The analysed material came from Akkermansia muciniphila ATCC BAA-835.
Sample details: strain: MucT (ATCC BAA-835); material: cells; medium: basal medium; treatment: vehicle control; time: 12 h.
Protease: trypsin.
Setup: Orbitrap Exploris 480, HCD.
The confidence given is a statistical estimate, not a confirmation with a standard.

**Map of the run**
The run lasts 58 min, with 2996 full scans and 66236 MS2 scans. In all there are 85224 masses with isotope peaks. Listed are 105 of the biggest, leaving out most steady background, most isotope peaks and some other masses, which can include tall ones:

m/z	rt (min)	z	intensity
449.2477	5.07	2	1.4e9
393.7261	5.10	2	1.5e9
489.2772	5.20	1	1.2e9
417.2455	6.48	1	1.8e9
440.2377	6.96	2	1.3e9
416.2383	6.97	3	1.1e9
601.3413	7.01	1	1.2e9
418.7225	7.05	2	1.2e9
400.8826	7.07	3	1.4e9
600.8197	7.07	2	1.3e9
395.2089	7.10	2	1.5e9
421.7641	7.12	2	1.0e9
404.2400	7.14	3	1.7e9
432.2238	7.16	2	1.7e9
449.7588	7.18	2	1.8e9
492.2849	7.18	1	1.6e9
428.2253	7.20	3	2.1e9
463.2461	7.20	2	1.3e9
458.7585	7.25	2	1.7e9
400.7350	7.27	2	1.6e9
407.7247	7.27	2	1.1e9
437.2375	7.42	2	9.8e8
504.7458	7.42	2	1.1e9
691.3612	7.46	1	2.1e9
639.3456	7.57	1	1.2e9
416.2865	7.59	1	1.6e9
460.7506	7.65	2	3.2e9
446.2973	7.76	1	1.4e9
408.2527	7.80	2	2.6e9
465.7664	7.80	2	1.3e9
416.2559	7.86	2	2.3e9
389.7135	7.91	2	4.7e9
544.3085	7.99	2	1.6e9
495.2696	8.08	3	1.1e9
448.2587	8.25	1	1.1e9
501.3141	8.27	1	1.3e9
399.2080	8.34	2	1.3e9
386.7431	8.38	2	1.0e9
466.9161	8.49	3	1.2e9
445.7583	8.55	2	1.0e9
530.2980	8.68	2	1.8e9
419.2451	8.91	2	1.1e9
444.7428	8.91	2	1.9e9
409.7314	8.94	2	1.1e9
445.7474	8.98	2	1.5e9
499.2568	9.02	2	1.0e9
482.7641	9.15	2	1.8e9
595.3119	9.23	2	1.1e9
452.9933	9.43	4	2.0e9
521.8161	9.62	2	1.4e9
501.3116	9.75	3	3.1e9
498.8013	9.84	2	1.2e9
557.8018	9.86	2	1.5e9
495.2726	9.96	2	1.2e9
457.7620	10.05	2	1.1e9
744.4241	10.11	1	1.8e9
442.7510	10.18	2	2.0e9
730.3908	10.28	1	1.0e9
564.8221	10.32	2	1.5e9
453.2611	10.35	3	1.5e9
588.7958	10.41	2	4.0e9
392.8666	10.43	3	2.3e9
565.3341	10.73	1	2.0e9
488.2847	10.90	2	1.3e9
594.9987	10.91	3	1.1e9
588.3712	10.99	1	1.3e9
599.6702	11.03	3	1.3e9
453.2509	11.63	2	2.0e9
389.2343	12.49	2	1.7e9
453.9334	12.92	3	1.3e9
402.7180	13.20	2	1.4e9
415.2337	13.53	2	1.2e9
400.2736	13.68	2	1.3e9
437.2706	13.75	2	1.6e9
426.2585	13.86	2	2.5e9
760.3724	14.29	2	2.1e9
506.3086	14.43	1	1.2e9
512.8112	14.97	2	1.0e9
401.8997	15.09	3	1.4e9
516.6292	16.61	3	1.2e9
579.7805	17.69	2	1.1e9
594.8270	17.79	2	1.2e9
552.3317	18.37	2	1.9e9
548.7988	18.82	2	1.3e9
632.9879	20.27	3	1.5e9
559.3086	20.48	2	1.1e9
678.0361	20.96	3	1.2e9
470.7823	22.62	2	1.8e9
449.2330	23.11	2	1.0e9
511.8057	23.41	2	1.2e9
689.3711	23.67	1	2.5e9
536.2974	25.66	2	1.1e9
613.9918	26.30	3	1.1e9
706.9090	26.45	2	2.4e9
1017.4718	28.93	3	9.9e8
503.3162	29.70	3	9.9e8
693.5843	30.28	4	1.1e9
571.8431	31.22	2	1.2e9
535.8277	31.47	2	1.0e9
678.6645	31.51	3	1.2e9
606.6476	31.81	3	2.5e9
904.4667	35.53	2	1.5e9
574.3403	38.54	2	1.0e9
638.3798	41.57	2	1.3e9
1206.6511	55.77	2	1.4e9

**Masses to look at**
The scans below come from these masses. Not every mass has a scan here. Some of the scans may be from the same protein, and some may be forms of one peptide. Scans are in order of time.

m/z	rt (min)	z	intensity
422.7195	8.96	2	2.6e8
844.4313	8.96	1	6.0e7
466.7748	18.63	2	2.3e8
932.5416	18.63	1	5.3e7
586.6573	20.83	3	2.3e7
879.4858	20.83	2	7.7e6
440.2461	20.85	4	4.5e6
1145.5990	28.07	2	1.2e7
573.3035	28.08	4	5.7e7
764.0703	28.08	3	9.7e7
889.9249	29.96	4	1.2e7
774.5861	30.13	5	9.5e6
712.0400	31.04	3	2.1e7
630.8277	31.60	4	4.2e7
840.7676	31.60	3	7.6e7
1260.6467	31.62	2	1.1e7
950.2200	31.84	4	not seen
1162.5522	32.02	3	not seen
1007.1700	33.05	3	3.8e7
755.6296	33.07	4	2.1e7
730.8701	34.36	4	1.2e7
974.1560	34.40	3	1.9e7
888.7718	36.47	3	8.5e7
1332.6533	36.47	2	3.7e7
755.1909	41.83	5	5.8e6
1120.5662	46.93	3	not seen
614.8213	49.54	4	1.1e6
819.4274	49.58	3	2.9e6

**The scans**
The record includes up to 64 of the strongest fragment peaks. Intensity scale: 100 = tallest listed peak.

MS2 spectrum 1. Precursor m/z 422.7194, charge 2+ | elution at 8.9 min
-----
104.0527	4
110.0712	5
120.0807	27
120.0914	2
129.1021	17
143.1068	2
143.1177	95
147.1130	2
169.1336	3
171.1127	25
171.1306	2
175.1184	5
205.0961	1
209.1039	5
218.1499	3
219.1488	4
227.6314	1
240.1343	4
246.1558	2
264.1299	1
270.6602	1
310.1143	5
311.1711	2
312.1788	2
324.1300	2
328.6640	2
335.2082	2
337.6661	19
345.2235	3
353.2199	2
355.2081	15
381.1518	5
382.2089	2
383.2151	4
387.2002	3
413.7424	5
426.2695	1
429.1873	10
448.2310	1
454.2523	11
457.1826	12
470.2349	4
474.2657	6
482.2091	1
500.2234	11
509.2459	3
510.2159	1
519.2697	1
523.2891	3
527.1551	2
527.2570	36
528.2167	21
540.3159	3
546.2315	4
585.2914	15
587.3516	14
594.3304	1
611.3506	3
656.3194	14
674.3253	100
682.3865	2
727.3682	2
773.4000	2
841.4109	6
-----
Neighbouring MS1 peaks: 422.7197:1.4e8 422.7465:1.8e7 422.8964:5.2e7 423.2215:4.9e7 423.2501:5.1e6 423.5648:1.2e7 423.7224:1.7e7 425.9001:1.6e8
Identified fragments:
  147.1130 y1+
  218.1499 y2+
  355.2081 y3+
  470.2349 y4+
  527.2570 y5+
  264.1299 y5++
  674.3253 y6+
  337.6661 y6++
  773.4000 y7+
  387.2002 y7++
  171.1127 b2+
  129.1021 y1-H2O+
  509.2459 y5-H2O+
  656.3194 y6-H2O+
  328.6640 y6-H2O++
  143.1177 a2+
  205.0961 internal FG
  209.1039 internal HA
  310.1143 internal GDH
  324.1300 internal DHA
  381.1518 internal GDHA
  457.1826 internal FGDH
  110.0712 imm(H)
  120.0807 imm(F)
Ranking:
1. AVFGDHAK [0.99]
Likely also present: KTPVNAAMAAHR, charge 3, m/z 422.90; its peaks: y1+ 175.1184, y2+ 312.1788, y3+ 383.2151, b4+ 426.2695, y4+ 454.2523, b5+ 540.3159, y5+ 585.2914, b6+ 611.3506, b7+ 682.3865, y7+ 727.3682, y8+ 841.4109

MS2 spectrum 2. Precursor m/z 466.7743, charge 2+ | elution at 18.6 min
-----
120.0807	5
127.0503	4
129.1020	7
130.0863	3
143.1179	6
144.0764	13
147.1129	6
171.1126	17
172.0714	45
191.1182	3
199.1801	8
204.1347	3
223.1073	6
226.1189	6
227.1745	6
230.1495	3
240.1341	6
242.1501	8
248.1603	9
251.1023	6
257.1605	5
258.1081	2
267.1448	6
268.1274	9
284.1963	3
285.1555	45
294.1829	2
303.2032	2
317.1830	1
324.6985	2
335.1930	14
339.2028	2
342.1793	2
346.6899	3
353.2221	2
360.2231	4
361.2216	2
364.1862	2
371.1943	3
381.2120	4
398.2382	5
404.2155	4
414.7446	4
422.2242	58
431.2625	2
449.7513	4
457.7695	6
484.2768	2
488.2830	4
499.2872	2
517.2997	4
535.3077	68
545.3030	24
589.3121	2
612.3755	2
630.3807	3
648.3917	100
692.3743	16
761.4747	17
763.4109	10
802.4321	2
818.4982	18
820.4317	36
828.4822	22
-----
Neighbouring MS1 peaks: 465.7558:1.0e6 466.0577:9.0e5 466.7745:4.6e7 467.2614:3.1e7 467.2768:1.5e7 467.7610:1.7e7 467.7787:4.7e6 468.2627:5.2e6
Identified fragments:
  147.1129 y1+
  248.1603 y2+
  335.1930 y3+
  422.2242 y4+
  535.3077 y5+
  648.3917 y6+
  324.6985 y6++
  761.4747 y7+
  818.4982 y8+
  172.0714 b2+
  285.1555 b3+
  398.2382 b4+
  129.1020 y1-H2O+
  130.0863 y1-NH3+
  230.1495 y2-H2O+
  317.1830 y3-H2O+
  404.2155 y4-H2O+
  517.2997 y5-H2O+
  630.3807 y6-H2O+
  267.1448 b3-H2O+
  268.1274 b3-NH3+
  381.2120 b4-NH3+
  144.0764 a2+
  257.1605 a3+
  457.7695 parent-H2O++
  199.1801 internal LL-CO
  227.1745 internal LL
  284.1963 internal GLL
Ranking:
1. NGLLISSTK [0.99]
Likely also present: IGAFGGAGVGK, charge 2, m/z 467.26; its peaks: b2+ 171.1126, y2+ 204.1347, b3+ 242.1501, y3+ 303.2032, y4+ 360.2231, y5+ 431.2625, y6+ 488.2830, y7+ 545.3030, y8+ 692.3743, y9+ 763.4109, y10+ 820.4317

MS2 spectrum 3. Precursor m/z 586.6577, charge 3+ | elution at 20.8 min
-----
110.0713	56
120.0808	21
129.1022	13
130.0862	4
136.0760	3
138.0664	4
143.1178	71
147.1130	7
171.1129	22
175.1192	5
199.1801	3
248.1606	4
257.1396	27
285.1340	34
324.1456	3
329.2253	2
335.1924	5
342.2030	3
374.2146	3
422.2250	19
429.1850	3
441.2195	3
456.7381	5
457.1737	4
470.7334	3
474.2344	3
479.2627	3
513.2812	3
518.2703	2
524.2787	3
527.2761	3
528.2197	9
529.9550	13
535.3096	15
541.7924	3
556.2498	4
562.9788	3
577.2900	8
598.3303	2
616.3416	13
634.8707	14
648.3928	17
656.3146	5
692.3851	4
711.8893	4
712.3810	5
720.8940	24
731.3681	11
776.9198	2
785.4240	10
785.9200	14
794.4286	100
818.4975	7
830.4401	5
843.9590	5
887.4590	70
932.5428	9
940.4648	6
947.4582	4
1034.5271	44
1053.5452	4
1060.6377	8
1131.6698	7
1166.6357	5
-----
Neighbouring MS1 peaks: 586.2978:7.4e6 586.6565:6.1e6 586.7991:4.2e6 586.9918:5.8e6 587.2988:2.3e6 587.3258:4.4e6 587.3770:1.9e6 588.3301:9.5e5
Against scan 2, this peptide measures about 825.42 Da heavier. Shared peaks include that scan's y1+, y2+, y3+, y4+, y5+, y6+ and y8+.
Identified fragments:
  147.1130 y1+
  248.1606 y2+
  335.1924 y3+
  422.2250 y4+
  535.3096 y5+
  648.3928 y6+
  818.4975 y8+
  932.5428 y9+
  1060.6377 y10+
  1131.6698 y11+
  634.8707 y12++
  692.3851 y13++
  720.8940 y14++
  794.4286 y15++
  529.9550 y15+++
  843.9590 y16++
  562.9788 y16+++
  171.1129 b2+
  940.4648 b9+
  470.7334 b9++
  129.1022 y1-H2O+
  130.0862 y1-NH3+
  711.8893 y14-H2O++
  785.4240 y15-H2O++
  785.9200 y15-NH3++
  143.1178 a2+
  110.0713 imm(H)
  120.0808 imm(F)
Ranking:
1. AVFGDHAKNGLLISSTK [0.99]
Likely also present: HFGVDLEQAR, charge 2, m/z 586.30; its peaks: y1+ 175.1192, b2+ 285.1340, y3+ 374.2146, b5+ 556.2498, y5+ 616.3416, y6+ 731.3681, y7+ 830.4401, y8+ 887.4590, y9+ 1034.5271

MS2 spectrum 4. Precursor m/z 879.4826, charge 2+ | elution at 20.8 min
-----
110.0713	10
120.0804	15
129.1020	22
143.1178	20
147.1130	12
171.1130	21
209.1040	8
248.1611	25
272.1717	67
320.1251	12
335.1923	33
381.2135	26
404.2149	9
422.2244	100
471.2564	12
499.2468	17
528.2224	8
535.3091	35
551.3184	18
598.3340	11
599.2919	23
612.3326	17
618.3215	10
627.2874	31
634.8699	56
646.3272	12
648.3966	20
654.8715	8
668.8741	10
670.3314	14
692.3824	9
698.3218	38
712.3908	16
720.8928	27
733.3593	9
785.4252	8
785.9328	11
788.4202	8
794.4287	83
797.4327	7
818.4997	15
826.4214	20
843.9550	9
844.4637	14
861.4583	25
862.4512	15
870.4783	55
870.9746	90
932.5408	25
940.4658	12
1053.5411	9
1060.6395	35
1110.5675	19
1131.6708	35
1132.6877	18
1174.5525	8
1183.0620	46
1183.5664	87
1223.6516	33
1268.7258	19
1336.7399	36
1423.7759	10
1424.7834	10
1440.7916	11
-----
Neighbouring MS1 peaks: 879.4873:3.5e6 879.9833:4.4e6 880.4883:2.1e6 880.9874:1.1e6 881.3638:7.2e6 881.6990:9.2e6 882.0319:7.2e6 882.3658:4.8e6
The same neutral mass as scan 3, in a different charge state and at about the same time. Shared peaks include that scan's y9+, y10+, y11+, y12++, y13++, y14++, y15++ and y16++.
Identified fragments:
  147.1130 y1+
  248.1611 y2+
  335.1923 y3+
  422.2244 y4+
  535.3091 y5+
  648.3966 y6+
  818.4997 y8+
  932.5408 y9+
  1060.6395 y10+
  1131.6708 y11+
  1268.7258 y12+
  634.8699 y12++
  692.3824 y13++
  1440.7916 y14+
  720.8928 y14++
  794.4287 y15++
  843.9550 y16++
  171.1130 b2+
  627.2874 b6+
  698.3218 b7+
  826.4214 b8+
  940.4658 b9+
  499.2468 b10++
  1110.5675 b11+
  1223.6516 b12+
  612.3326 b12++
  1336.7399 b13+
  668.8741 b13++
  1423.7759 b14+
  712.3908 b14++
  129.1020 y1-H2O+
  404.2149 y4-H2O+
  785.4252 y15-H2O++
  797.4327 b16-H2O++
  143.1178 a2+
  599.2919 a6+
  670.3314 a7+
  870.4783 parent-H2O++
  870.9746 parent-NH3++
  209.1040 internal HA
  320.1251 internal FGD
  110.0713 imm(H)
  120.0804 imm(F)
  785.9328 y15-H2O++ 13C
  844.4637 y16++ 13C
  1424.7834 b14+ 13C
Ranking:
1. AVFGDHAKNGLLISSTK [0.99]

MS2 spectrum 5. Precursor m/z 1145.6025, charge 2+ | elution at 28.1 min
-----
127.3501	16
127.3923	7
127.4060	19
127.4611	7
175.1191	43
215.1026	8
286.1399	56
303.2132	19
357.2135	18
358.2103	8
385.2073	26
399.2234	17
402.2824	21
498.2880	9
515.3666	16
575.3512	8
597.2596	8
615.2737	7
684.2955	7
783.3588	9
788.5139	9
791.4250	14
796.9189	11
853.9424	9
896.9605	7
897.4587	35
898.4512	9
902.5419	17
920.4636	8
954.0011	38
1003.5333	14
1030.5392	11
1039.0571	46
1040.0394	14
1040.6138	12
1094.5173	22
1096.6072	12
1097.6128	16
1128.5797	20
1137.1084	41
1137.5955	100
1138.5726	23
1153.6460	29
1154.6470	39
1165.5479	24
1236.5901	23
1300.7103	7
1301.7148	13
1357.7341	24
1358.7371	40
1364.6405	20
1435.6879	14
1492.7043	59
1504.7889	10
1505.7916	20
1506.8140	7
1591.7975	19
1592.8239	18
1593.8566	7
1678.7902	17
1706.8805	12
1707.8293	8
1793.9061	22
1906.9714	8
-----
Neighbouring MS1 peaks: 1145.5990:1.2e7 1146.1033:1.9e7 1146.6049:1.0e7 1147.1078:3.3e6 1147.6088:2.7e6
Identified fragments:
  175.1191 y1+
  303.2132 y2+
  402.2824 y3+
  515.3666 y4+
  902.5419 y8+
  1153.6460 y11+
  1300.7103 y12+
  1357.7341 y13+
  1504.7889 y14+
  896.9605 y17++
  215.1026 b2+
  286.1399 b3+
  385.2073 b4+
  498.2880 b5+
  357.2135 a4+
  399.2234 internal DAVL
  1154.6470 y11+ 13C
Ranking:
1. VDAVLSNSFGFGGHNSSVIVKR [0.99]

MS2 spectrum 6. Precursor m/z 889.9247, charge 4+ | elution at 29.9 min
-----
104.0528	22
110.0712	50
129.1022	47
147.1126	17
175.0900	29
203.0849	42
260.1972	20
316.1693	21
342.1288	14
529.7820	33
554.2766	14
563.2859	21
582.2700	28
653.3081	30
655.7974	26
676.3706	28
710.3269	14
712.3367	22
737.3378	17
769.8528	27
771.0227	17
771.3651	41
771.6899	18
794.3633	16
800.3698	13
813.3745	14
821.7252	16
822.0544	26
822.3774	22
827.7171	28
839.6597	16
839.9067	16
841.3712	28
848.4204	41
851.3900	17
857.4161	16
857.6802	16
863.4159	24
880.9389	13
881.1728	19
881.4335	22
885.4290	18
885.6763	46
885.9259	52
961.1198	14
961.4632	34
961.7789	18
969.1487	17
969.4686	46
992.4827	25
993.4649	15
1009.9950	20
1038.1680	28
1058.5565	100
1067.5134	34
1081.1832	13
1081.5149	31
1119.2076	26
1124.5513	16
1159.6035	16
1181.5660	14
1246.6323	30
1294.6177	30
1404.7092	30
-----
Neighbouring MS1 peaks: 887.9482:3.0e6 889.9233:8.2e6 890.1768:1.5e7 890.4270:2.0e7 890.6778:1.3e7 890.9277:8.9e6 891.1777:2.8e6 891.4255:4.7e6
Identified fragments:
  147.1126 y1+
  260.1972 y2+
  563.2859 y4+
  676.3706 y5+
  848.4204 y7+
  1058.5565 y9+
  529.7820 y9++
  1159.6035 y10+
  1246.6323 y11+
  1404.7092 y13+
  1009.9950 y18++
  1067.5134 y19++
  1181.5660 y21++
  1294.6177 y23++
  863.4159 y23+++
  992.4827 y27+++
  1038.1680 y28+++
  1081.1832 y29+++
  203.0849 b2+
  316.1693 b3+
  582.2700 b5+
  653.3081 b6+
  710.3269 b7+
  841.3712 b8+
  969.4686 b9+
  655.7974 b12++
  712.3367 b13++
  769.8528 b14++
  851.3900 b15++
  737.3378 b20+++
  771.0227 b21+++
  961.1198 b27+++
  129.1022 y1-H2O+
  175.0900 a2+
  554.2766 a5+
  813.3745 a8+
  885.4290 parent-H2O++++
  885.6763 parent-NH3++++
  342.1288 internal PED
  104.0528 imm(M)
  110.0712 imm(H)
  885.9259 parent-NH3++++ 13C
  1081.5149 y29+++ 13C
Ranking:
1. MALEHAGMKPEDIDYVNTHGTSTPLGDIC[Propionamide]EIK [0.75]
2. anything else [0.25]

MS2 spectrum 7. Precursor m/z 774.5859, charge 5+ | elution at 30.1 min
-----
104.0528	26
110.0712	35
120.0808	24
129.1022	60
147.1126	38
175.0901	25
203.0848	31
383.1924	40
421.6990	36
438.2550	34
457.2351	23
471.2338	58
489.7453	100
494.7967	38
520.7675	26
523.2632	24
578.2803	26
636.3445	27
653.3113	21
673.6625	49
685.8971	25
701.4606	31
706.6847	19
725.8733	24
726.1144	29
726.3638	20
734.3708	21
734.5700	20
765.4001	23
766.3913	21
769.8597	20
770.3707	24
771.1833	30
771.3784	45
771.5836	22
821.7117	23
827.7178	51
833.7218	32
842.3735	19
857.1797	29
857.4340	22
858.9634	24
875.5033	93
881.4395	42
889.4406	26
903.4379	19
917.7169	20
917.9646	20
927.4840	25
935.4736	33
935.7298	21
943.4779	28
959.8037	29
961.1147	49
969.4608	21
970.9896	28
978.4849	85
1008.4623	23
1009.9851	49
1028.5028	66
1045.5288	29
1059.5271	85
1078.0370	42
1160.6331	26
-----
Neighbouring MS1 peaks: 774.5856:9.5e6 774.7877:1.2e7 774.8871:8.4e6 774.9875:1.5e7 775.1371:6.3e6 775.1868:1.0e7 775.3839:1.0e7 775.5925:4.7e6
Identified fragments:
  147.1126 y1+
  701.4606 y6+
  875.5033 y7+
  438.2550 y7++
  494.7967 y8++
  1160.6331 y10+
  685.8971 y12++
  858.9634 y16++
  927.4840 y17++
  203.0848 b2+
  653.3113 b6+
  969.4608 b9+
  769.8597 b14++
  1008.4623 b18++
  833.7218 b23+++
  961.1147 b27+++
  129.1022 y1-H2O+
  842.3735 b15-H2O++
  175.0901 a2+
  771.1833 parent-NH3^5
  383.1924 internal PLGD
  104.0528 imm(M)
  110.0712 imm(H)
  771.3784 parent-NH3^5 13C
  771.5836 parent-NH3^5 13C2
Ranking:
1. MALEHAGMKPEDIDYVNTHGTSTPLGDIC[Propionamide]EIKAIK [0.40]
2. anything else [0.60]

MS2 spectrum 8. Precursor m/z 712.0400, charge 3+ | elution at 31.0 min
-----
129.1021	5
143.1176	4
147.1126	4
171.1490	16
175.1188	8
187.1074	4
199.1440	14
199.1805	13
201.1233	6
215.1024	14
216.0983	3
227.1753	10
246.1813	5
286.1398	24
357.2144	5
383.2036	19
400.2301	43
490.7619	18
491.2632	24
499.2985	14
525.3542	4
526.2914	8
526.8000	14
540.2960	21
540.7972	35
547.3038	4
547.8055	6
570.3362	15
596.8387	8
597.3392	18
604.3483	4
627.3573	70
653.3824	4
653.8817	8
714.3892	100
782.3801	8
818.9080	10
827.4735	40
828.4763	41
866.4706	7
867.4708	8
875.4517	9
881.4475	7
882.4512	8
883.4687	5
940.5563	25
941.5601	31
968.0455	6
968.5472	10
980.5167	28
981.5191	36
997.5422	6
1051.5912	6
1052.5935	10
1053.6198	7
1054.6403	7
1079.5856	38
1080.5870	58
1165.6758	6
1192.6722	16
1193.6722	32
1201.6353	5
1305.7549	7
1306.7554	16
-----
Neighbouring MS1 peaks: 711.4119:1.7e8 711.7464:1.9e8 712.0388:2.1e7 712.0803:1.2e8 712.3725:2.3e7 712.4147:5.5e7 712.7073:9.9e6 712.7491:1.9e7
Compared with scan 5, the neutral mass is about 156.09 Da lighter. Recurring here: that scan's b2+ and b3+. Moved by the same mass, divided by the ion's charge: scan 5's y11+ to 997.5422 (y10+ here), y13+ to 1201.6353 (y12+ here), y17++ to 818.9080 (y16++ here).
Identified fragments:
  147.1126 y1+
  246.1813 y2+
  997.5422 y10+
  1201.6353 y12+
  818.9080 y16++
  875.4517 y17++
  215.1024 b2+
  286.1398 b3+
  129.1021 y1-H2O+
  866.4706 y8-NH3+
  980.5167 y10-NH3+
  490.7619 y10-NH3++
  187.1074 a2+
  867.4708 y8-NH3+ 13C
Ranking:
1. VDAVLSNSFGFGGHNSSVIVK [0.90]

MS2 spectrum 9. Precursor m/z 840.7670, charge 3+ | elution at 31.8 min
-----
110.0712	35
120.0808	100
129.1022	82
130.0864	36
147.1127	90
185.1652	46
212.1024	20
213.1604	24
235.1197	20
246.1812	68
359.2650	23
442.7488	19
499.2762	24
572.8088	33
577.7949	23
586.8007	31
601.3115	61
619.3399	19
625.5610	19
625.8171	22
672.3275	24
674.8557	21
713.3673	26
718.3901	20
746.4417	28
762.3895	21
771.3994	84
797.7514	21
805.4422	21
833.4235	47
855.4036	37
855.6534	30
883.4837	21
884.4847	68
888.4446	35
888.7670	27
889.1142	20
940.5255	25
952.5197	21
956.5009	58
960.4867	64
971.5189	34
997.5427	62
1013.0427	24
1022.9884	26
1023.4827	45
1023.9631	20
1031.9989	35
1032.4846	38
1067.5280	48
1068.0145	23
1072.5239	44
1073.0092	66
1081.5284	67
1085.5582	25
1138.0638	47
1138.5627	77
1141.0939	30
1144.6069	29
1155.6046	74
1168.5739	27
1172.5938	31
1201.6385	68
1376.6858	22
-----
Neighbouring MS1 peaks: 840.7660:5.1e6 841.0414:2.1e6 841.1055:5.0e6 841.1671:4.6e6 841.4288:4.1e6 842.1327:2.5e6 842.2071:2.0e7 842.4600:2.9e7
Against scan 8, this peptide measures about 386.18 Da heavier. The peaks in common include that scan's y1+, y2+, y10+ and y12+. Shifted by that mass: that scan's b3+ to 672.3275 (b6+ here).
Identified fragments:
  147.1127 y1+
  246.1812 y2+
  359.2650 y3+
  746.4417 y7+
  940.5255 y9+
  997.5427 y10+
  499.2762 y10++
  1144.6069 y11+
  572.8088 y11++
  1201.6385 y12+
  674.8557 y13++
  797.7514 y23+++
  672.3275 b6+
  771.3994 b7+
  884.4847 b8+
  442.7488 b8++
  971.5189 b9+
  1085.5582 b10+
  1172.5938 b11+
  586.8007 b11++
  1376.6858 b13+
  762.3895 b14++
  1081.5284 b21++
  1138.0638 b22++
  129.1022 y1-H2O+
  130.0864 y1-NH3+
  577.7949 b11-H2O++
  1022.9884 b20-H2O++
  1023.4827 b20-NH3++
  1072.5239 b21-H2O++
  1073.0092 b21-NH3++
  185.1652 internal VL-CO
  213.1604 internal VL
  110.0712 imm(H)
  120.0808 imm(F)
  1138.5627 b22++ 13C
Ranking:
1. ETRVDAVLSNSFGFGGHNSSVIVK [0.99]

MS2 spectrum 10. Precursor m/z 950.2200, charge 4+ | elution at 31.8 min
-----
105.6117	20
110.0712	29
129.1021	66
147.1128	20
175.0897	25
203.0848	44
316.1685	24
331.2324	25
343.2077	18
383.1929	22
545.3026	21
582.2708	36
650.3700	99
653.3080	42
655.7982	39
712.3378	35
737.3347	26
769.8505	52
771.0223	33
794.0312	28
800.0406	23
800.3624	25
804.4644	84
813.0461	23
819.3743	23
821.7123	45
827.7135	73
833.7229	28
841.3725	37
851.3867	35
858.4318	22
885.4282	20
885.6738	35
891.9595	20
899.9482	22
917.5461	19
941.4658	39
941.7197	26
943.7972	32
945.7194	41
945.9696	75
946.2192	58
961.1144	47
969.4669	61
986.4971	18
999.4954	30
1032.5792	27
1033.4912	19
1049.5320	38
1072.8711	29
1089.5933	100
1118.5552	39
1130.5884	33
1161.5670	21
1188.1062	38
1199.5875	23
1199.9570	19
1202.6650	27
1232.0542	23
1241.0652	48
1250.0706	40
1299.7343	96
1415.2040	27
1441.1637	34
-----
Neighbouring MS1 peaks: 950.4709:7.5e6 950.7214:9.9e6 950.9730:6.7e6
Identified fragments:
  147.1128 y1+
  331.2324 y3+
  804.4644 y7+
  917.5461 y8+
  1032.5792 y9+
  1089.5933 y10+
  545.3026 y10++
  1202.6650 y11+
  1299.7343 y12+
  650.3700 y12++
  1130.5884 y21++
  1188.1062 y22++
  1415.2040 y26++
  943.7972 y26+++
  986.4971 y27+++
  1072.8711 y30+++
  1118.5552 y31+++
  1161.5670 y32+++
  203.0848 b2+
  316.1685 b3+
  582.2708 b5+
  653.3080 b6+
  841.3725 b8+
  969.4669 b9+
  655.7982 b12++
  712.3378 b13++
  769.8505 b14++
  851.3867 b15++
  737.3347 b20+++
  771.0223 b21+++
  800.0406 b22+++
  1250.0706 b23++
  833.7229 b23+++
  1441.1637 b27++
  961.1144 b27+++
  129.1021 y1-H2O+
  1241.0652 b23-H2O++
  175.0897 a2+
  941.4658 a9+
  945.7194 parent-H2O++++
  945.9696 parent-NH3++++
  383.1929 internal PLGD
  110.0712 imm(H)
  946.2192 parent-NH3++++ 13C
Ranking:
1. MALEHAGMKPEDIDYVNTHGTSTPLGDICEIKAIK [0.99]

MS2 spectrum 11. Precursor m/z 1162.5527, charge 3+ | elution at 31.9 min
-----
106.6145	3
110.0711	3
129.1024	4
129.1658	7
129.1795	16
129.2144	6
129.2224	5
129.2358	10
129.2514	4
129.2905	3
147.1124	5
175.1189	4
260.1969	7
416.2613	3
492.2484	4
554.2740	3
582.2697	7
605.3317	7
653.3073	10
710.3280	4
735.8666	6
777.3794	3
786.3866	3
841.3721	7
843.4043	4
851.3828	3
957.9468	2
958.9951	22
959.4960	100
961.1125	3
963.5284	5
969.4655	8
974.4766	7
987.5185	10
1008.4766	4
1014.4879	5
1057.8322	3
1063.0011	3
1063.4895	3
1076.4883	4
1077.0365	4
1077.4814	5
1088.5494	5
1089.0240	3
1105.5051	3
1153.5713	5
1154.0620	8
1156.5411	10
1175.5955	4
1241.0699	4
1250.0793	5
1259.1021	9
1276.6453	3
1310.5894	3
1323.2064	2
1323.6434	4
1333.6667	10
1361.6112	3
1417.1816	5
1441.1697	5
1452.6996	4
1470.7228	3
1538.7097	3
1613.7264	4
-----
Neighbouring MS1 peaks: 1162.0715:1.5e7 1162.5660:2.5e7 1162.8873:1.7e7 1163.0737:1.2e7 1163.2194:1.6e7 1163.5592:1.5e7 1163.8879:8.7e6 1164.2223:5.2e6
Relative to scan 10, this peptide measures about 312.21 Da lighter. Recurring here: scan 10's b5+, b6+, b8+, b9+, b15++, b23++, b27++ and y1+. Moved by the same mass, divided by the ion's charge: scan 10's y7+ to 492.2484 (y4+ here), y8+ to 605.3317 (y5+ here), y10+ to 777.3794 (y7+ here), y12+ to 987.5185 (y9+ here), y21++ to 974.4766 (y18++ here).
Identified fragments:
  147.1124 y1+
  260.1969 y2+
  492.2484 y4+
  605.3317 y5+
  777.3794 y7+
  987.5185 y9+
  1175.5955 y11+
  1276.6453 y12+
  1333.6667 y13+
  1470.7228 y14+
  735.8666 y14++
  786.3866 y15++
  843.4043 y16++
  974.4766 y18++
  1259.1021 y23++
  1417.1816 y26++
  1452.6996 y27++
  582.2697 b5+
  653.3073 b6+
  710.3280 b7+
  841.3721 b8+
  969.4655 b9+
  1310.5894 b12+
  1538.7097 b14+
  851.3828 b15++
  957.9468 b17++
  1105.5051 b20++
  1250.0793 b23++
  1441.1697 b27++
  1613.7264 b30++
  129.1024 y1-H2O+
  1241.0699 b23-H2O++
  554.2740 a5+
  1156.5411 parent-H2O+++
  110.0711 imm(H)
Ranking:
1. MALEHAGMKPEDIDYVNTHGTSTPLGDICEIK [0.99]

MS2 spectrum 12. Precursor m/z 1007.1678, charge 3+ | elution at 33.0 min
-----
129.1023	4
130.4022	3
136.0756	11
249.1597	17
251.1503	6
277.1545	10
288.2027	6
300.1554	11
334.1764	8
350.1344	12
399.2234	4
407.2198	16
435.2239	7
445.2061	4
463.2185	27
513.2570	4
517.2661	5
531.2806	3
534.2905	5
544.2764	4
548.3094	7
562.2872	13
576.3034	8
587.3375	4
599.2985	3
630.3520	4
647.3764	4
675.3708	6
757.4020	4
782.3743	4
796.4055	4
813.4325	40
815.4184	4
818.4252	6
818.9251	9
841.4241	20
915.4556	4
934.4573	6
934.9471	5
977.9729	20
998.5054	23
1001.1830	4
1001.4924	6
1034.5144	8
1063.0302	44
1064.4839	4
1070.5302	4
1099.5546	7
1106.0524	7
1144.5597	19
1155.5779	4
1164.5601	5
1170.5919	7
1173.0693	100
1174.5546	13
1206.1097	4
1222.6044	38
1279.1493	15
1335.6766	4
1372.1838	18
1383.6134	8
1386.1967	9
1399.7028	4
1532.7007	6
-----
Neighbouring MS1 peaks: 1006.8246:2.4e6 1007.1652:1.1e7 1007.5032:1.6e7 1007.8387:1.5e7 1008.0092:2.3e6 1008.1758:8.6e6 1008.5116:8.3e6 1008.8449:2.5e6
Identified fragments:
  587.3375 y6+
  813.4325 y8+
  407.2198 y8++
  513.2570 y10++
  599.2985 y12++
  841.4241 y16++
  934.4573 y18++
  977.9729 y19++
  1034.5144 y20++
  1063.0302 y21++
  1144.5597 y22++
  1173.0693 y23++
  1222.6044 y24++
  1279.1493 y25++
  1372.1838 y27++
  277.1545 b2+
  334.1764 b3+
  463.2185 b4+
  576.3034 b5+
  675.3708 b6+
  796.4055 y8-NH3+
  1164.5601 y23-NH3++
  445.2061 b4-H2O+
  249.1597 a2+
  435.2239 a4+
  548.3094 a5+
  647.3764 a6+
  1001.4924 parent-NH3+++
  251.1503 internal HL
  300.1554 internal GEL
  350.1344 internal YGE
  399.2234 internal GELV
  136.0756 imm(Y)
Ranking:
1. IYGELVGYGISADAYHLTAPDPEGRGAAR [0.99]

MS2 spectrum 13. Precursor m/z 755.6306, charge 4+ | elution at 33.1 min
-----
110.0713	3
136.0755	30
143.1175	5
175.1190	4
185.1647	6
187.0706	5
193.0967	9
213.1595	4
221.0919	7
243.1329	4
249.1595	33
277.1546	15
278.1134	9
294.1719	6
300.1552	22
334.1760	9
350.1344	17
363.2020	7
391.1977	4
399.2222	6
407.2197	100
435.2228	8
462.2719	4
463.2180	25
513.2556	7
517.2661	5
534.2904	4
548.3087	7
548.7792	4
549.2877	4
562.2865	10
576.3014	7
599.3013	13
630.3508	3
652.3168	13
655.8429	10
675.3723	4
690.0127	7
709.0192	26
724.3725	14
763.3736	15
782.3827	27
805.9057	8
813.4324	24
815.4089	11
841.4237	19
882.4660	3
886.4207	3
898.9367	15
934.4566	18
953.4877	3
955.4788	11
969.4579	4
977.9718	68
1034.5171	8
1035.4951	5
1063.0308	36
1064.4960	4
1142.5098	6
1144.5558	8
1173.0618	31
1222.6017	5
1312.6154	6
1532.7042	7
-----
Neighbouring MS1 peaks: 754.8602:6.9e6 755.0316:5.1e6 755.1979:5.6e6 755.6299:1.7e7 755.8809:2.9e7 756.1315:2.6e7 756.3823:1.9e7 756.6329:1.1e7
Same neutral mass as scan 12, at another charge and at about the same time. Recurring here: that scan's y16++, y18++, y19++, y20++, y21++, y22++, y23++ and y24++.
Identified fragments:
  175.1190 y1+
  294.1719 y6++
  813.4324 y8+
  407.2197 y8++
  513.2556 y10++
  548.7792 y11++
  599.3013 y12++
  655.8429 y13++
  724.3725 y14++
  805.9057 y15++
  841.4237 y16++
  898.9367 y17++
  934.4566 y18++
  977.9718 y19++
  652.3168 y19+++
  1034.5171 y20++
  690.0127 y20+++
  1063.0308 y21++
  709.0192 y21+++
  1144.5558 y22++
  763.3736 y22+++
  1173.0618 y23++
  782.3827 y23+++
  1222.6017 y24++
  815.4089 y24+++
  277.1546 b2+
  334.1760 b3+
  463.2180 b4+
  576.3014 b5+
  675.3723 b6+
  249.1595 a2+
  435.2228 a4+
  548.3087 a5+
  185.1647 internal LV-CO
  187.0706 internal GE
  193.0967 internal YG-CO
  213.1595 internal LV
  221.0919 internal YG
  243.1329 internal EL
  278.1134 internal GYG
  300.1552 internal GEL
  350.1344 internal YGE
  391.1977 internal GYGI
  399.2222 internal GELV
  110.0713 imm(H)
  136.0755 imm(Y)
Ranking:
1. IYGELVGYGISADAYHLTAPDPEGRGAAR [0.99]

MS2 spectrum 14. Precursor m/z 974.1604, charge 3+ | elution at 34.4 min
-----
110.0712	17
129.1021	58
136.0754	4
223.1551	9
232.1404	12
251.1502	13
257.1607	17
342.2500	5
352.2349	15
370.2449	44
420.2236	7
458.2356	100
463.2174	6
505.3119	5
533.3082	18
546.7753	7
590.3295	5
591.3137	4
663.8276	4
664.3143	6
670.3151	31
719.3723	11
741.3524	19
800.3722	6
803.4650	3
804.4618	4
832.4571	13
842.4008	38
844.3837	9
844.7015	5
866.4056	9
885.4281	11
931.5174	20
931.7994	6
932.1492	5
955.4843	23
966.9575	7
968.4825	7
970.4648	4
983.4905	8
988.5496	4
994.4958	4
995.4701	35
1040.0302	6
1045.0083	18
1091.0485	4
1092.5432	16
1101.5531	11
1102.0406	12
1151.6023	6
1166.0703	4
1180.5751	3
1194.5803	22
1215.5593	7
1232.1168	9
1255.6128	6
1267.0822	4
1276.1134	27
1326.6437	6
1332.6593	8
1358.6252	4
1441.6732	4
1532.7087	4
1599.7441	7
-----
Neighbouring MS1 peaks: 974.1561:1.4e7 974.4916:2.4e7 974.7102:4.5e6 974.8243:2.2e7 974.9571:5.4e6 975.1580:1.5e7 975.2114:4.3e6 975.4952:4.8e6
Identified fragments:
  232.1404 y2+
  458.2356 y4+
  670.3151 y6+
  741.3524 y7+
  842.4008 y8+
  955.4843 y9+
  1092.5432 y10+
  546.7753 y10++
  1255.6128 y11+
  1326.6437 y12+
  663.8276 y12++
  1441.6732 y13+
  1599.7441 y15+
  800.3722 y15++
  885.4281 y17++
  966.9575 y18++
  995.4701 y19++
  1045.0083 y20++
  1101.5531 y21++
  1166.0703 y22++
  1194.5803 y23++
  1276.1134 y24++
  1332.6593 y25++
  257.1607 b3+
  370.2449 b4+
  533.3082 b5+
  590.3295 b6+
  719.3723 b7+
  832.4571 b8+
  931.5174 b9+
  988.5496 b10+
  1151.6023 b11+
  983.4905 b19++
  1040.0302 b20++
  1232.1168 b24++
  352.2349 b4-H2O+
  342.2500 a4+
  505.3119 a5+
  804.4618 a8+
  968.4825 parent-NH3+++
  223.1551 internal HL-CO
  251.1502 internal HL
  463.2174 internal IYGE
  110.0712 imm(H)
  136.0754 imm(Y)
Ranking:
1. GAKIYGELVGYGISADAYHLTAPDPEGR [0.99]

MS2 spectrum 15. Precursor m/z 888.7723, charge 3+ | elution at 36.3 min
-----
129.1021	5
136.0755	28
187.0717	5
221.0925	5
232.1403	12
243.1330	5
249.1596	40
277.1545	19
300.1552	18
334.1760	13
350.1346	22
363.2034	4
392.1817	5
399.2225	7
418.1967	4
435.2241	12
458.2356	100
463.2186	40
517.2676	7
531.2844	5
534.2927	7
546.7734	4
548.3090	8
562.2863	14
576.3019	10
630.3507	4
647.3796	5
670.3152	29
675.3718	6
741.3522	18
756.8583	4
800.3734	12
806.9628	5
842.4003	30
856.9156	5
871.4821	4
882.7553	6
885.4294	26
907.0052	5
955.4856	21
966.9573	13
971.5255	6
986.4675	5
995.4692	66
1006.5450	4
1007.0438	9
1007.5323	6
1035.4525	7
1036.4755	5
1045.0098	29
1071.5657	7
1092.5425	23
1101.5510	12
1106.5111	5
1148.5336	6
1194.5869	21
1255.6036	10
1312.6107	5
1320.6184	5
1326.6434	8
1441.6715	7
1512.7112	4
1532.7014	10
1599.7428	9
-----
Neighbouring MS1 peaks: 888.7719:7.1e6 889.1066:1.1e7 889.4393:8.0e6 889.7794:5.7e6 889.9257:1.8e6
Relative to scan 14, this peptide measures about 256.16 Da lighter. The peaks in common include scan 14's y15+, y15++, y17++, y18++, y19++, y20++, y21++ and y23++. Shifted by that mass: scan 14's b7+ to 463.2186 (b4+ here), b8+ to 576.3019 (b5+ here).
Identified fragments:
  232.1403 y2+
  458.2356 y4+
  670.3152 y6+
  741.3522 y7+
  842.4003 y8+
  955.4856 y9+
  1092.5425 y10+
  546.7734 y10++
  1255.6036 y11+
  1326.6434 y12+
  1441.6715 y13+
  1512.7112 y14+
  756.8583 y14++
  1599.7428 y15+
  800.3734 y15++
  856.9156 y16++
  885.4294 y17++
  966.9573 y18++
  995.4692 y19++
  1045.0098 y20++
  1101.5510 y21++
  1194.5869 y23++
  277.1545 b2+
  334.1760 b3+
  463.2186 b4+
  576.3019 b5+
  675.3718 b6+
  986.4675 y19-H2O++
  249.1596 a2+
  435.2241 a4+
  548.3090 a5+
  647.3796 a6+
  187.0717 internal GE
  221.0925 internal YG
  243.1330 internal EL
  300.1552 internal GEL
  350.1346 internal YGE
  399.2225 internal GELV
  136.0755 imm(Y)
Ranking:
1. IYGELVGYGISADAYHLTAPDPEGR [0.99]

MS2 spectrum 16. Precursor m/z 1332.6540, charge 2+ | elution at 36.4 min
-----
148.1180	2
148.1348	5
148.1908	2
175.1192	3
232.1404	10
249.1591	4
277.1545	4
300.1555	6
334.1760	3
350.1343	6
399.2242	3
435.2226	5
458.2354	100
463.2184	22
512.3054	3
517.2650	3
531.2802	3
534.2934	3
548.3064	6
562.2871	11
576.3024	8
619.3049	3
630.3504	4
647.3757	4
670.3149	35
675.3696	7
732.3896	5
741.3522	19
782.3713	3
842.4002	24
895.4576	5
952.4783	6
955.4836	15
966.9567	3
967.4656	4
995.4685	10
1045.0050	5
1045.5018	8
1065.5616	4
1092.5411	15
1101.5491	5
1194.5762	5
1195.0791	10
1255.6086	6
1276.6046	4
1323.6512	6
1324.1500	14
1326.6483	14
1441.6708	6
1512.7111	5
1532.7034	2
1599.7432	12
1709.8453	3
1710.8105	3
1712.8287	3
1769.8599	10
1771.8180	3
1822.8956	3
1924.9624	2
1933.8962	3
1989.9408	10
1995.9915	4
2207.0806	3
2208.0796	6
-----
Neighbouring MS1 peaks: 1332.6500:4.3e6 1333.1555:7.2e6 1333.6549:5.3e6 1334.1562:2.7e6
Same neutral mass as scan 15, at another charge and at about the same time. The peaks in common include that scan's y13+, y14+, y15+, y18++, y19++, y20++, y21++ and y23++.
Identified fragments:
  175.1192 y1+
  232.1404 y2+
  458.2354 y4+
  670.3149 y6+
  741.3522 y7+
  842.4002 y8+
  955.4836 y9+
  1092.5411 y10+
  1255.6086 y11+
  1326.6483 y12+
  1441.6708 y13+
  1512.7111 y14+
  1599.7432 y15+
  1712.8287 y16+
  1769.8599 y17+
  966.9567 y18++
  1989.9408 y19+
  995.4685 y19++
  1045.0050 y20++
  1101.5491 y21++
  1194.5762 y23++
  277.1545 b2+
  334.1760 b3+
  463.2184 b4+
  576.3024 b5+
  675.3696 b6+
  732.3896 b7+
  895.4576 b8+
  952.4783 b9+
  1065.5616 b10+
  1822.8956 b17+
  2207.0806 b21+
  249.1591 a2+
  435.2226 a4+
  548.3064 a5+
  647.3757 a6+
  1323.6512 parent-H2O++
  1324.1500 parent-NH3++
  300.1555 internal GEL
  350.1343 internal YGE
  399.2242 internal GELV
  967.4656 y18++ 13C
  1045.5018 y20++ 13C
  1195.0791 y23++ 13C
  2208.0796 b21+ 13C
Ranking:
1. IYGELVGYGISADAYHLTAPDPEGR [0.99]

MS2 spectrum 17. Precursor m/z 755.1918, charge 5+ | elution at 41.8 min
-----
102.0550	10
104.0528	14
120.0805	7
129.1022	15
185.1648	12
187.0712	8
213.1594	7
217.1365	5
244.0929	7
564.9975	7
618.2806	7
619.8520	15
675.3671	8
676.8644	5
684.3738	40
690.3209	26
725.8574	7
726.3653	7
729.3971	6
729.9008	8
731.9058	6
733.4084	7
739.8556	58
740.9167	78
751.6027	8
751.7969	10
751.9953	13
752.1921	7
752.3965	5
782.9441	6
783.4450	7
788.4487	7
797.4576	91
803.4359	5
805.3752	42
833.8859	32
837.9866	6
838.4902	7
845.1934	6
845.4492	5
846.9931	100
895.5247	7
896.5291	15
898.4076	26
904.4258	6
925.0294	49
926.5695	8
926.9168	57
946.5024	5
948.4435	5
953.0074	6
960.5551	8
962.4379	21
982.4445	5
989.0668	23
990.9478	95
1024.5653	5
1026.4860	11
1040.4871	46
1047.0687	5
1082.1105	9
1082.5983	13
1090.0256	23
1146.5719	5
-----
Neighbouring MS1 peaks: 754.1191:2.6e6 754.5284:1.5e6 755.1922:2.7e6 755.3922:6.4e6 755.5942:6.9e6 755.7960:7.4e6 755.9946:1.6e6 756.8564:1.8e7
Identified fragments:
  895.5247 y8+
  1024.5653 y9+
  619.8520 y11++
  684.3738 y12++
  740.9167 y13++
  797.4576 y14++
  846.9931 y15++
  564.9975 y15+++
  896.5291 y16++
  925.0294 y17++
  960.5551 y18++
  989.0668 y19++
  690.3209 b6+
  739.8556 b13++
  805.3752 b14++
  833.8859 b15++
  898.4076 b16++
  926.9168 b17++
  618.2806 b17+++
  962.4379 b18++
  990.9478 b19++
  1040.4871 b20++
  1090.0256 b21++
  129.1022 y1-H2O+
  675.3671 y12-H2O++
  731.9058 y13-H2O++
  788.4487 y14-H2O++
  837.9866 y15-H2O++
  185.1648 internal VI-CO
  187.0712 internal GE
  213.1594 internal VI
  244.0929 internal GEG
  102.0550 imm(E)
  104.0528 imm(M)
  120.0805 imm(F)
  838.4902 y15-H2O++ 13C
Ranking:
1. ASRPYDVDRDGFVMGEGAGVVILETLEHAQKRGAK [0.90]

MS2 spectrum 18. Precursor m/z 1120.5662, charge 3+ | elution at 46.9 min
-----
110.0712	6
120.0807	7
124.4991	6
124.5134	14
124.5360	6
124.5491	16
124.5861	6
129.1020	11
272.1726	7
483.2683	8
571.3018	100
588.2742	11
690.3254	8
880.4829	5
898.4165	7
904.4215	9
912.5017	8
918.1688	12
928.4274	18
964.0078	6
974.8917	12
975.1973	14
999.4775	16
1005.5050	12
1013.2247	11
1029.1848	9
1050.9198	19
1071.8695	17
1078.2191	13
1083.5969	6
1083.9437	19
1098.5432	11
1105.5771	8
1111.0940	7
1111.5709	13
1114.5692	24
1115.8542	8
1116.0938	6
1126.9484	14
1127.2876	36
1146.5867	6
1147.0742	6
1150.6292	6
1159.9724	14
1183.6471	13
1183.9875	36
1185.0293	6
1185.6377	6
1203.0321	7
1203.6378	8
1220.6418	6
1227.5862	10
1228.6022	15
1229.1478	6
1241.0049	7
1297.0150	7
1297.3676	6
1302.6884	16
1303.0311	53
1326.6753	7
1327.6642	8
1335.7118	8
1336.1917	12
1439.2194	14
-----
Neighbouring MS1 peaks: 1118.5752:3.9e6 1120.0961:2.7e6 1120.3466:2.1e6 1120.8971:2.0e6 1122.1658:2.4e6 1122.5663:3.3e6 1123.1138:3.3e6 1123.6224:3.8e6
Against scan 17, this peptide measures about 412.25 Da lighter. Recurring here: scan 17's b6+ and b16++. Moved by the same mass: scan 17's y8+ to 483.2683 (y4+ here).
Identified fragments:
  483.2683 y4+
  1335.7118 y25++
  690.3254 b6+
  904.4215 b8+
  588.2742 b10++
  898.4165 b16++
  1439.2194 b27++
  129.1020 y1-H2O+
  1326.6753 y25-H2O++
  1114.5692 parent-H2O+++
  110.0712 imm(H)
  120.0807 imm(F)
Ranking:
1. ASRPYDVDRDGFVMGEGAGVVILETLEHAQK [0.60]
2. anything else [0.40]

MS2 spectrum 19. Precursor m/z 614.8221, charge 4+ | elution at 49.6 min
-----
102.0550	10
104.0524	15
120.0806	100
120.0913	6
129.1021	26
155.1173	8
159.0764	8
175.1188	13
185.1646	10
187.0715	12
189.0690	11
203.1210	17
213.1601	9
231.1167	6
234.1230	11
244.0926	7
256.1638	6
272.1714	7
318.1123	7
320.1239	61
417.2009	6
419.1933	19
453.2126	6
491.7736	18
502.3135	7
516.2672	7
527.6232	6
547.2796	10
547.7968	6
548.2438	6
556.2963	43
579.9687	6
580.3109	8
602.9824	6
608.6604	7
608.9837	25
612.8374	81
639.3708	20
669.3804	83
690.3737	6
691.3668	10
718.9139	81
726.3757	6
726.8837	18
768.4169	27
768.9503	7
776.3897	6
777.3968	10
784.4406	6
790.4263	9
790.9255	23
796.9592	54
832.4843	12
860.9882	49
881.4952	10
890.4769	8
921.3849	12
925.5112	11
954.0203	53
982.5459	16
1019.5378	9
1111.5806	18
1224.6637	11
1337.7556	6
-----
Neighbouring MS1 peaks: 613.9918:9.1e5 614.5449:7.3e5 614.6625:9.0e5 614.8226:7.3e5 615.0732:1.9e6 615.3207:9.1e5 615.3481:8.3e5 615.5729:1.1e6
Identified fragments:
  175.1188 y1+
  502.3135 y4+
  639.3708 y5+
  768.4169 y6+
  881.4952 y7+
  982.5459 y8+
  491.7736 y8++
  1111.5806 y9+
  556.2963 y9++
  1224.6637 y10+
  612.8374 y10++
  1337.7556 y11+
  669.3804 y11++
  718.9139 y12++
  796.9592 y14++
  832.4843 y15++
  860.9882 y16++
  925.5112 y17++
  954.0203 y18++
  1019.5378 y19++
  320.1239 b3+
  419.1933 b4+
  921.3849 b10+
  159.0764 internal GE-CO
  185.1646 internal VI-CO
  187.0715 internal GE
  189.0690 internal MG
  203.1210 internal VM-CO
  213.1601 internal VI
  231.1167 internal VM
  244.0926 internal GEG
  256.1638 internal GVV
  318.1123 internal MGE
  102.0550 imm(E)
  104.0524 imm(M)
  120.0806 imm(F)
Ranking:
1. DGFVMGEGAGVVILETLEHAQKR [0.99]

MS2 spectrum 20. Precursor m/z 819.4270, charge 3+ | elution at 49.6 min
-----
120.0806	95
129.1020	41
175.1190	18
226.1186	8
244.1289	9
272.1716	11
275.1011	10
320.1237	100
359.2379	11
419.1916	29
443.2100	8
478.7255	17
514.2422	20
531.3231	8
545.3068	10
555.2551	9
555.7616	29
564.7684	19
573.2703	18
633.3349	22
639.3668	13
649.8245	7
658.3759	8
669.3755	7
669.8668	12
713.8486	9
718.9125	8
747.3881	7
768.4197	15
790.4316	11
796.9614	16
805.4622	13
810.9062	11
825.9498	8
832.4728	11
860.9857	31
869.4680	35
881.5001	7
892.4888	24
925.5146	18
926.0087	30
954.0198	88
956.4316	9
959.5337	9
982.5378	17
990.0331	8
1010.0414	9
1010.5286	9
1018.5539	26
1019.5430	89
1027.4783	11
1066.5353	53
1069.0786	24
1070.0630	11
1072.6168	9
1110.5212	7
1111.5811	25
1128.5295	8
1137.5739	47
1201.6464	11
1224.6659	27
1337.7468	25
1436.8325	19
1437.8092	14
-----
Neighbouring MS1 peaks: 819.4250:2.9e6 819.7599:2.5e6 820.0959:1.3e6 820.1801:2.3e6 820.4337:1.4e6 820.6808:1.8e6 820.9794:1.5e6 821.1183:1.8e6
Same neutral mass as scan 19, at another charge and at about the same time. Recurring here: that scan's y11++, y12++, y14++, y15++, y16++, y17++, y18++ and y19++.
Identified fragments:
  175.1190 y1+
  639.3668 y5+
  768.4197 y6+
  881.5001 y7+
  982.5378 y8+
  1111.5811 y9+
  1224.6659 y10+
  1337.7468 y11+
  669.3755 y11++
  1436.8325 y12+
  718.9125 y12++
  796.9614 y14++
  832.4728 y15++
  860.9857 y16++
  925.5146 y17++
  954.0198 y18++
  1019.5430 y19++
  1069.0786 y20++
  320.1237 b3+
  419.1916 b4+
  1010.5286 y19-H2O++
  120.0806 imm(F)
  926.0087 y17++ 13C
Ranking:
1. DGFVMGEGAGVVILETLEHAQKR [0.99]

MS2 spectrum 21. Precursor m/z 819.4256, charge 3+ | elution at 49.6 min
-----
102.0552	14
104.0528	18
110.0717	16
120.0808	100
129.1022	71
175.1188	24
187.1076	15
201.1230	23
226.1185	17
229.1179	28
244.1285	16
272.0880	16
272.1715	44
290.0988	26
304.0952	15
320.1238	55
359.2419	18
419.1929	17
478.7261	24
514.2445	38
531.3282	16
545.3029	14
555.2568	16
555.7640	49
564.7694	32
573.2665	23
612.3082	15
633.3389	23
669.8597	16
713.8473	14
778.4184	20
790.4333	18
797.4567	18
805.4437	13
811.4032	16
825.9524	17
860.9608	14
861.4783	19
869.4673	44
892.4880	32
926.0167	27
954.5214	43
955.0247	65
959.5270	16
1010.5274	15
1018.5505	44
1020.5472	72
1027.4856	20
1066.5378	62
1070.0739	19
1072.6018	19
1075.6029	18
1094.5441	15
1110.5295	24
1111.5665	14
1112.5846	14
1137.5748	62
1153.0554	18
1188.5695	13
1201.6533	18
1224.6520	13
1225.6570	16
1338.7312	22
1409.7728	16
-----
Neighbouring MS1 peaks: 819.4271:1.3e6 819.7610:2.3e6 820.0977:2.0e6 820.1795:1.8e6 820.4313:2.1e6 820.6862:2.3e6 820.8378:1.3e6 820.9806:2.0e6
Same precursor as scan 20 and at about the same time. Shared peaks include scan 20's b3+, b4+ and y1+.
Identified fragments:
  175.1188 y1+
  320.1238 b3+
  419.1929 b4+
  1010.5274 y19-H2O++
  102.0552 imm(E)
  104.0528 imm(M)
  110.0717 imm(H)
  120.0808 imm(F)
Ranking:
1. DGFVMGEGAGVVILETLEHAQKR [0.60]
2. anything else [0.40]

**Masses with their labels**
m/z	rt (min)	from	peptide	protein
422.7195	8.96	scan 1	AVFGDHAK	3-oxoacyl-[acyl-carrier-protein] synthase 2 (B2UKM8)
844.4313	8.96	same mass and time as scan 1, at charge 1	AVFGDHAK	3-oxoacyl-[acyl-carrier-protein] synthase 2 (B2UKM8)
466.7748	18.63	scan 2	NGLLISSTK	3-oxoacyl-[acyl-carrier-protein] synthase 2 (B2UKM8)
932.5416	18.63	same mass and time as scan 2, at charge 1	NGLLISSTK	3-oxoacyl-[acyl-carrier-protein] synthase 2 (B2UKM8)
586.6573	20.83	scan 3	AVFGDHAKNGLLISSTK	3-oxoacyl-[acyl-carrier-protein] synthase 2 (B2UKM8)
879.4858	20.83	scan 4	AVFGDHAKNGLLISSTK	3-oxoacyl-[acyl-carrier-protein] synthase 2 (B2UKM8)
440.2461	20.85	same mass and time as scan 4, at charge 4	AVFGDHAKNGLLISSTK	3-oxoacyl-[acyl-carrier-protein] synthase 2 (B2UKM8)
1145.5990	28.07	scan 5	VDAVLSNSFGFGGHNSSVIVKR	3-oxoacyl-[acyl-carrier-protein] synthase 2 (B2UKM8)
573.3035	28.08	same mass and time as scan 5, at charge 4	VDAVLSNSFGFGGHNSSVIVKR	3-oxoacyl-[acyl-carrier-protein] synthase 2 (B2UKM8)
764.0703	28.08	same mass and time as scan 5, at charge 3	VDAVLSNSFGFGGHNSSVIVKR	3-oxoacyl-[acyl-carrier-protein] synthase 2 (B2UKM8)
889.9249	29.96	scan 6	MALEHAGMKPEDIDYVNTHGTSTPLGDIC[Propionamide]EIK (uncertain)	3-oxoacyl-[acyl-carrier-protein] synthase 2 (B2UKM8), if the peptide is right
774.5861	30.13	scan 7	MALEHAGMKPEDIDYVNTHGTSTPLGDIC[Propionamide]EIKAIK (only a guess)	3-oxoacyl-[acyl-carrier-protein] synthase 2 (B2UKM8), if the peptide is right
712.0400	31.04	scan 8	VDAVLSNSFGFGGHNSSVIVK	3-oxoacyl-[acyl-carrier-protein] synthase 2 (B2UKM8)
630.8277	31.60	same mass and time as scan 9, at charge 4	ETRVDAVLSNSFGFGGHNSSVIVK	3-oxoacyl-[acyl-carrier-protein] synthase 2 (B2UKM8)
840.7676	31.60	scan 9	ETRVDAVLSNSFGFGGHNSSVIVK	3-oxoacyl-[acyl-carrier-protein] synthase 2 (B2UKM8)
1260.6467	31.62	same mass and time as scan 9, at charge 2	ETRVDAVLSNSFGFGGHNSSVIVK	3-oxoacyl-[acyl-carrier-protein] synthase 2 (B2UKM8)
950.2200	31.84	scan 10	MALEHAGMKPEDIDYVNTHGTSTPLGDICEIKAIK	3-oxoacyl-[acyl-carrier-protein] synthase 2 (B2UKM8)
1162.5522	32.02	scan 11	MALEHAGMKPEDIDYVNTHGTSTPLGDICEIK	3-oxoacyl-[acyl-carrier-protein] synthase 2 (B2UKM8)
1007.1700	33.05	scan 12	IYGELVGYGISADAYHLTAPDPEGRGAAR	3-oxoacyl-[acyl-carrier-protein] synthase 2 (B2UKM8)
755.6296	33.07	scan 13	IYGELVGYGISADAYHLTAPDPEGRGAAR	3-oxoacyl-[acyl-carrier-protein] synthase 2 (B2UKM8)
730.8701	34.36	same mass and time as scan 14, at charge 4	GAKIYGELVGYGISADAYHLTAPDPEGR	3-oxoacyl-[acyl-carrier-protein] synthase 2 (B2UKM8)
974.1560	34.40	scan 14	GAKIYGELVGYGISADAYHLTAPDPEGR	3-oxoacyl-[acyl-carrier-protein] synthase 2 (B2UKM8)
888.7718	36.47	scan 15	IYGELVGYGISADAYHLTAPDPEGR	3-oxoacyl-[acyl-carrier-protein] synthase 2 (B2UKM8)
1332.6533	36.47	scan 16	IYGELVGYGISADAYHLTAPDPEGR	3-oxoacyl-[acyl-carrier-protein] synthase 2 (B2UKM8)
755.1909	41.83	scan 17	ASRPYDVDRDGFVMGEGAGVVILETLEHAQKRGAK	3-oxoacyl-[acyl-carrier-protein] synthase 2 (B2UKM8)
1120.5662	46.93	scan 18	ASRPYDVDRDGFVMGEGAGVVILETLEHAQK (uncertain)	3-oxoacyl-[acyl-carrier-protein] synthase 2 (B2UKM8), if the peptide is right
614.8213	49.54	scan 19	DGFVMGEGAGVVILETLEHAQKR	3-oxoacyl-[acyl-carrier-protein] synthase 2 (B2UKM8)
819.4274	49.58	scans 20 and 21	DGFVMGEGAGVVILETLEHAQKR	3-oxoacyl-[acyl-carrier-protein] synthase 2 (B2UKM8)

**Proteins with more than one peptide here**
- Scans 1, 2, 3, 4, 5, 8, 9, 10, 11, 12, 13, 14, 15, 16, 17, 19 and 20: 13 peptides of 3-oxoacyl-[acyl-carrier-protein] synthase 2 (Amuc_1327, B2UKM8). These scans cover residues 220-283, 287-338 and 389-413 of its 415 residues. Scans 6, 7, 18 and 21 may belong here too.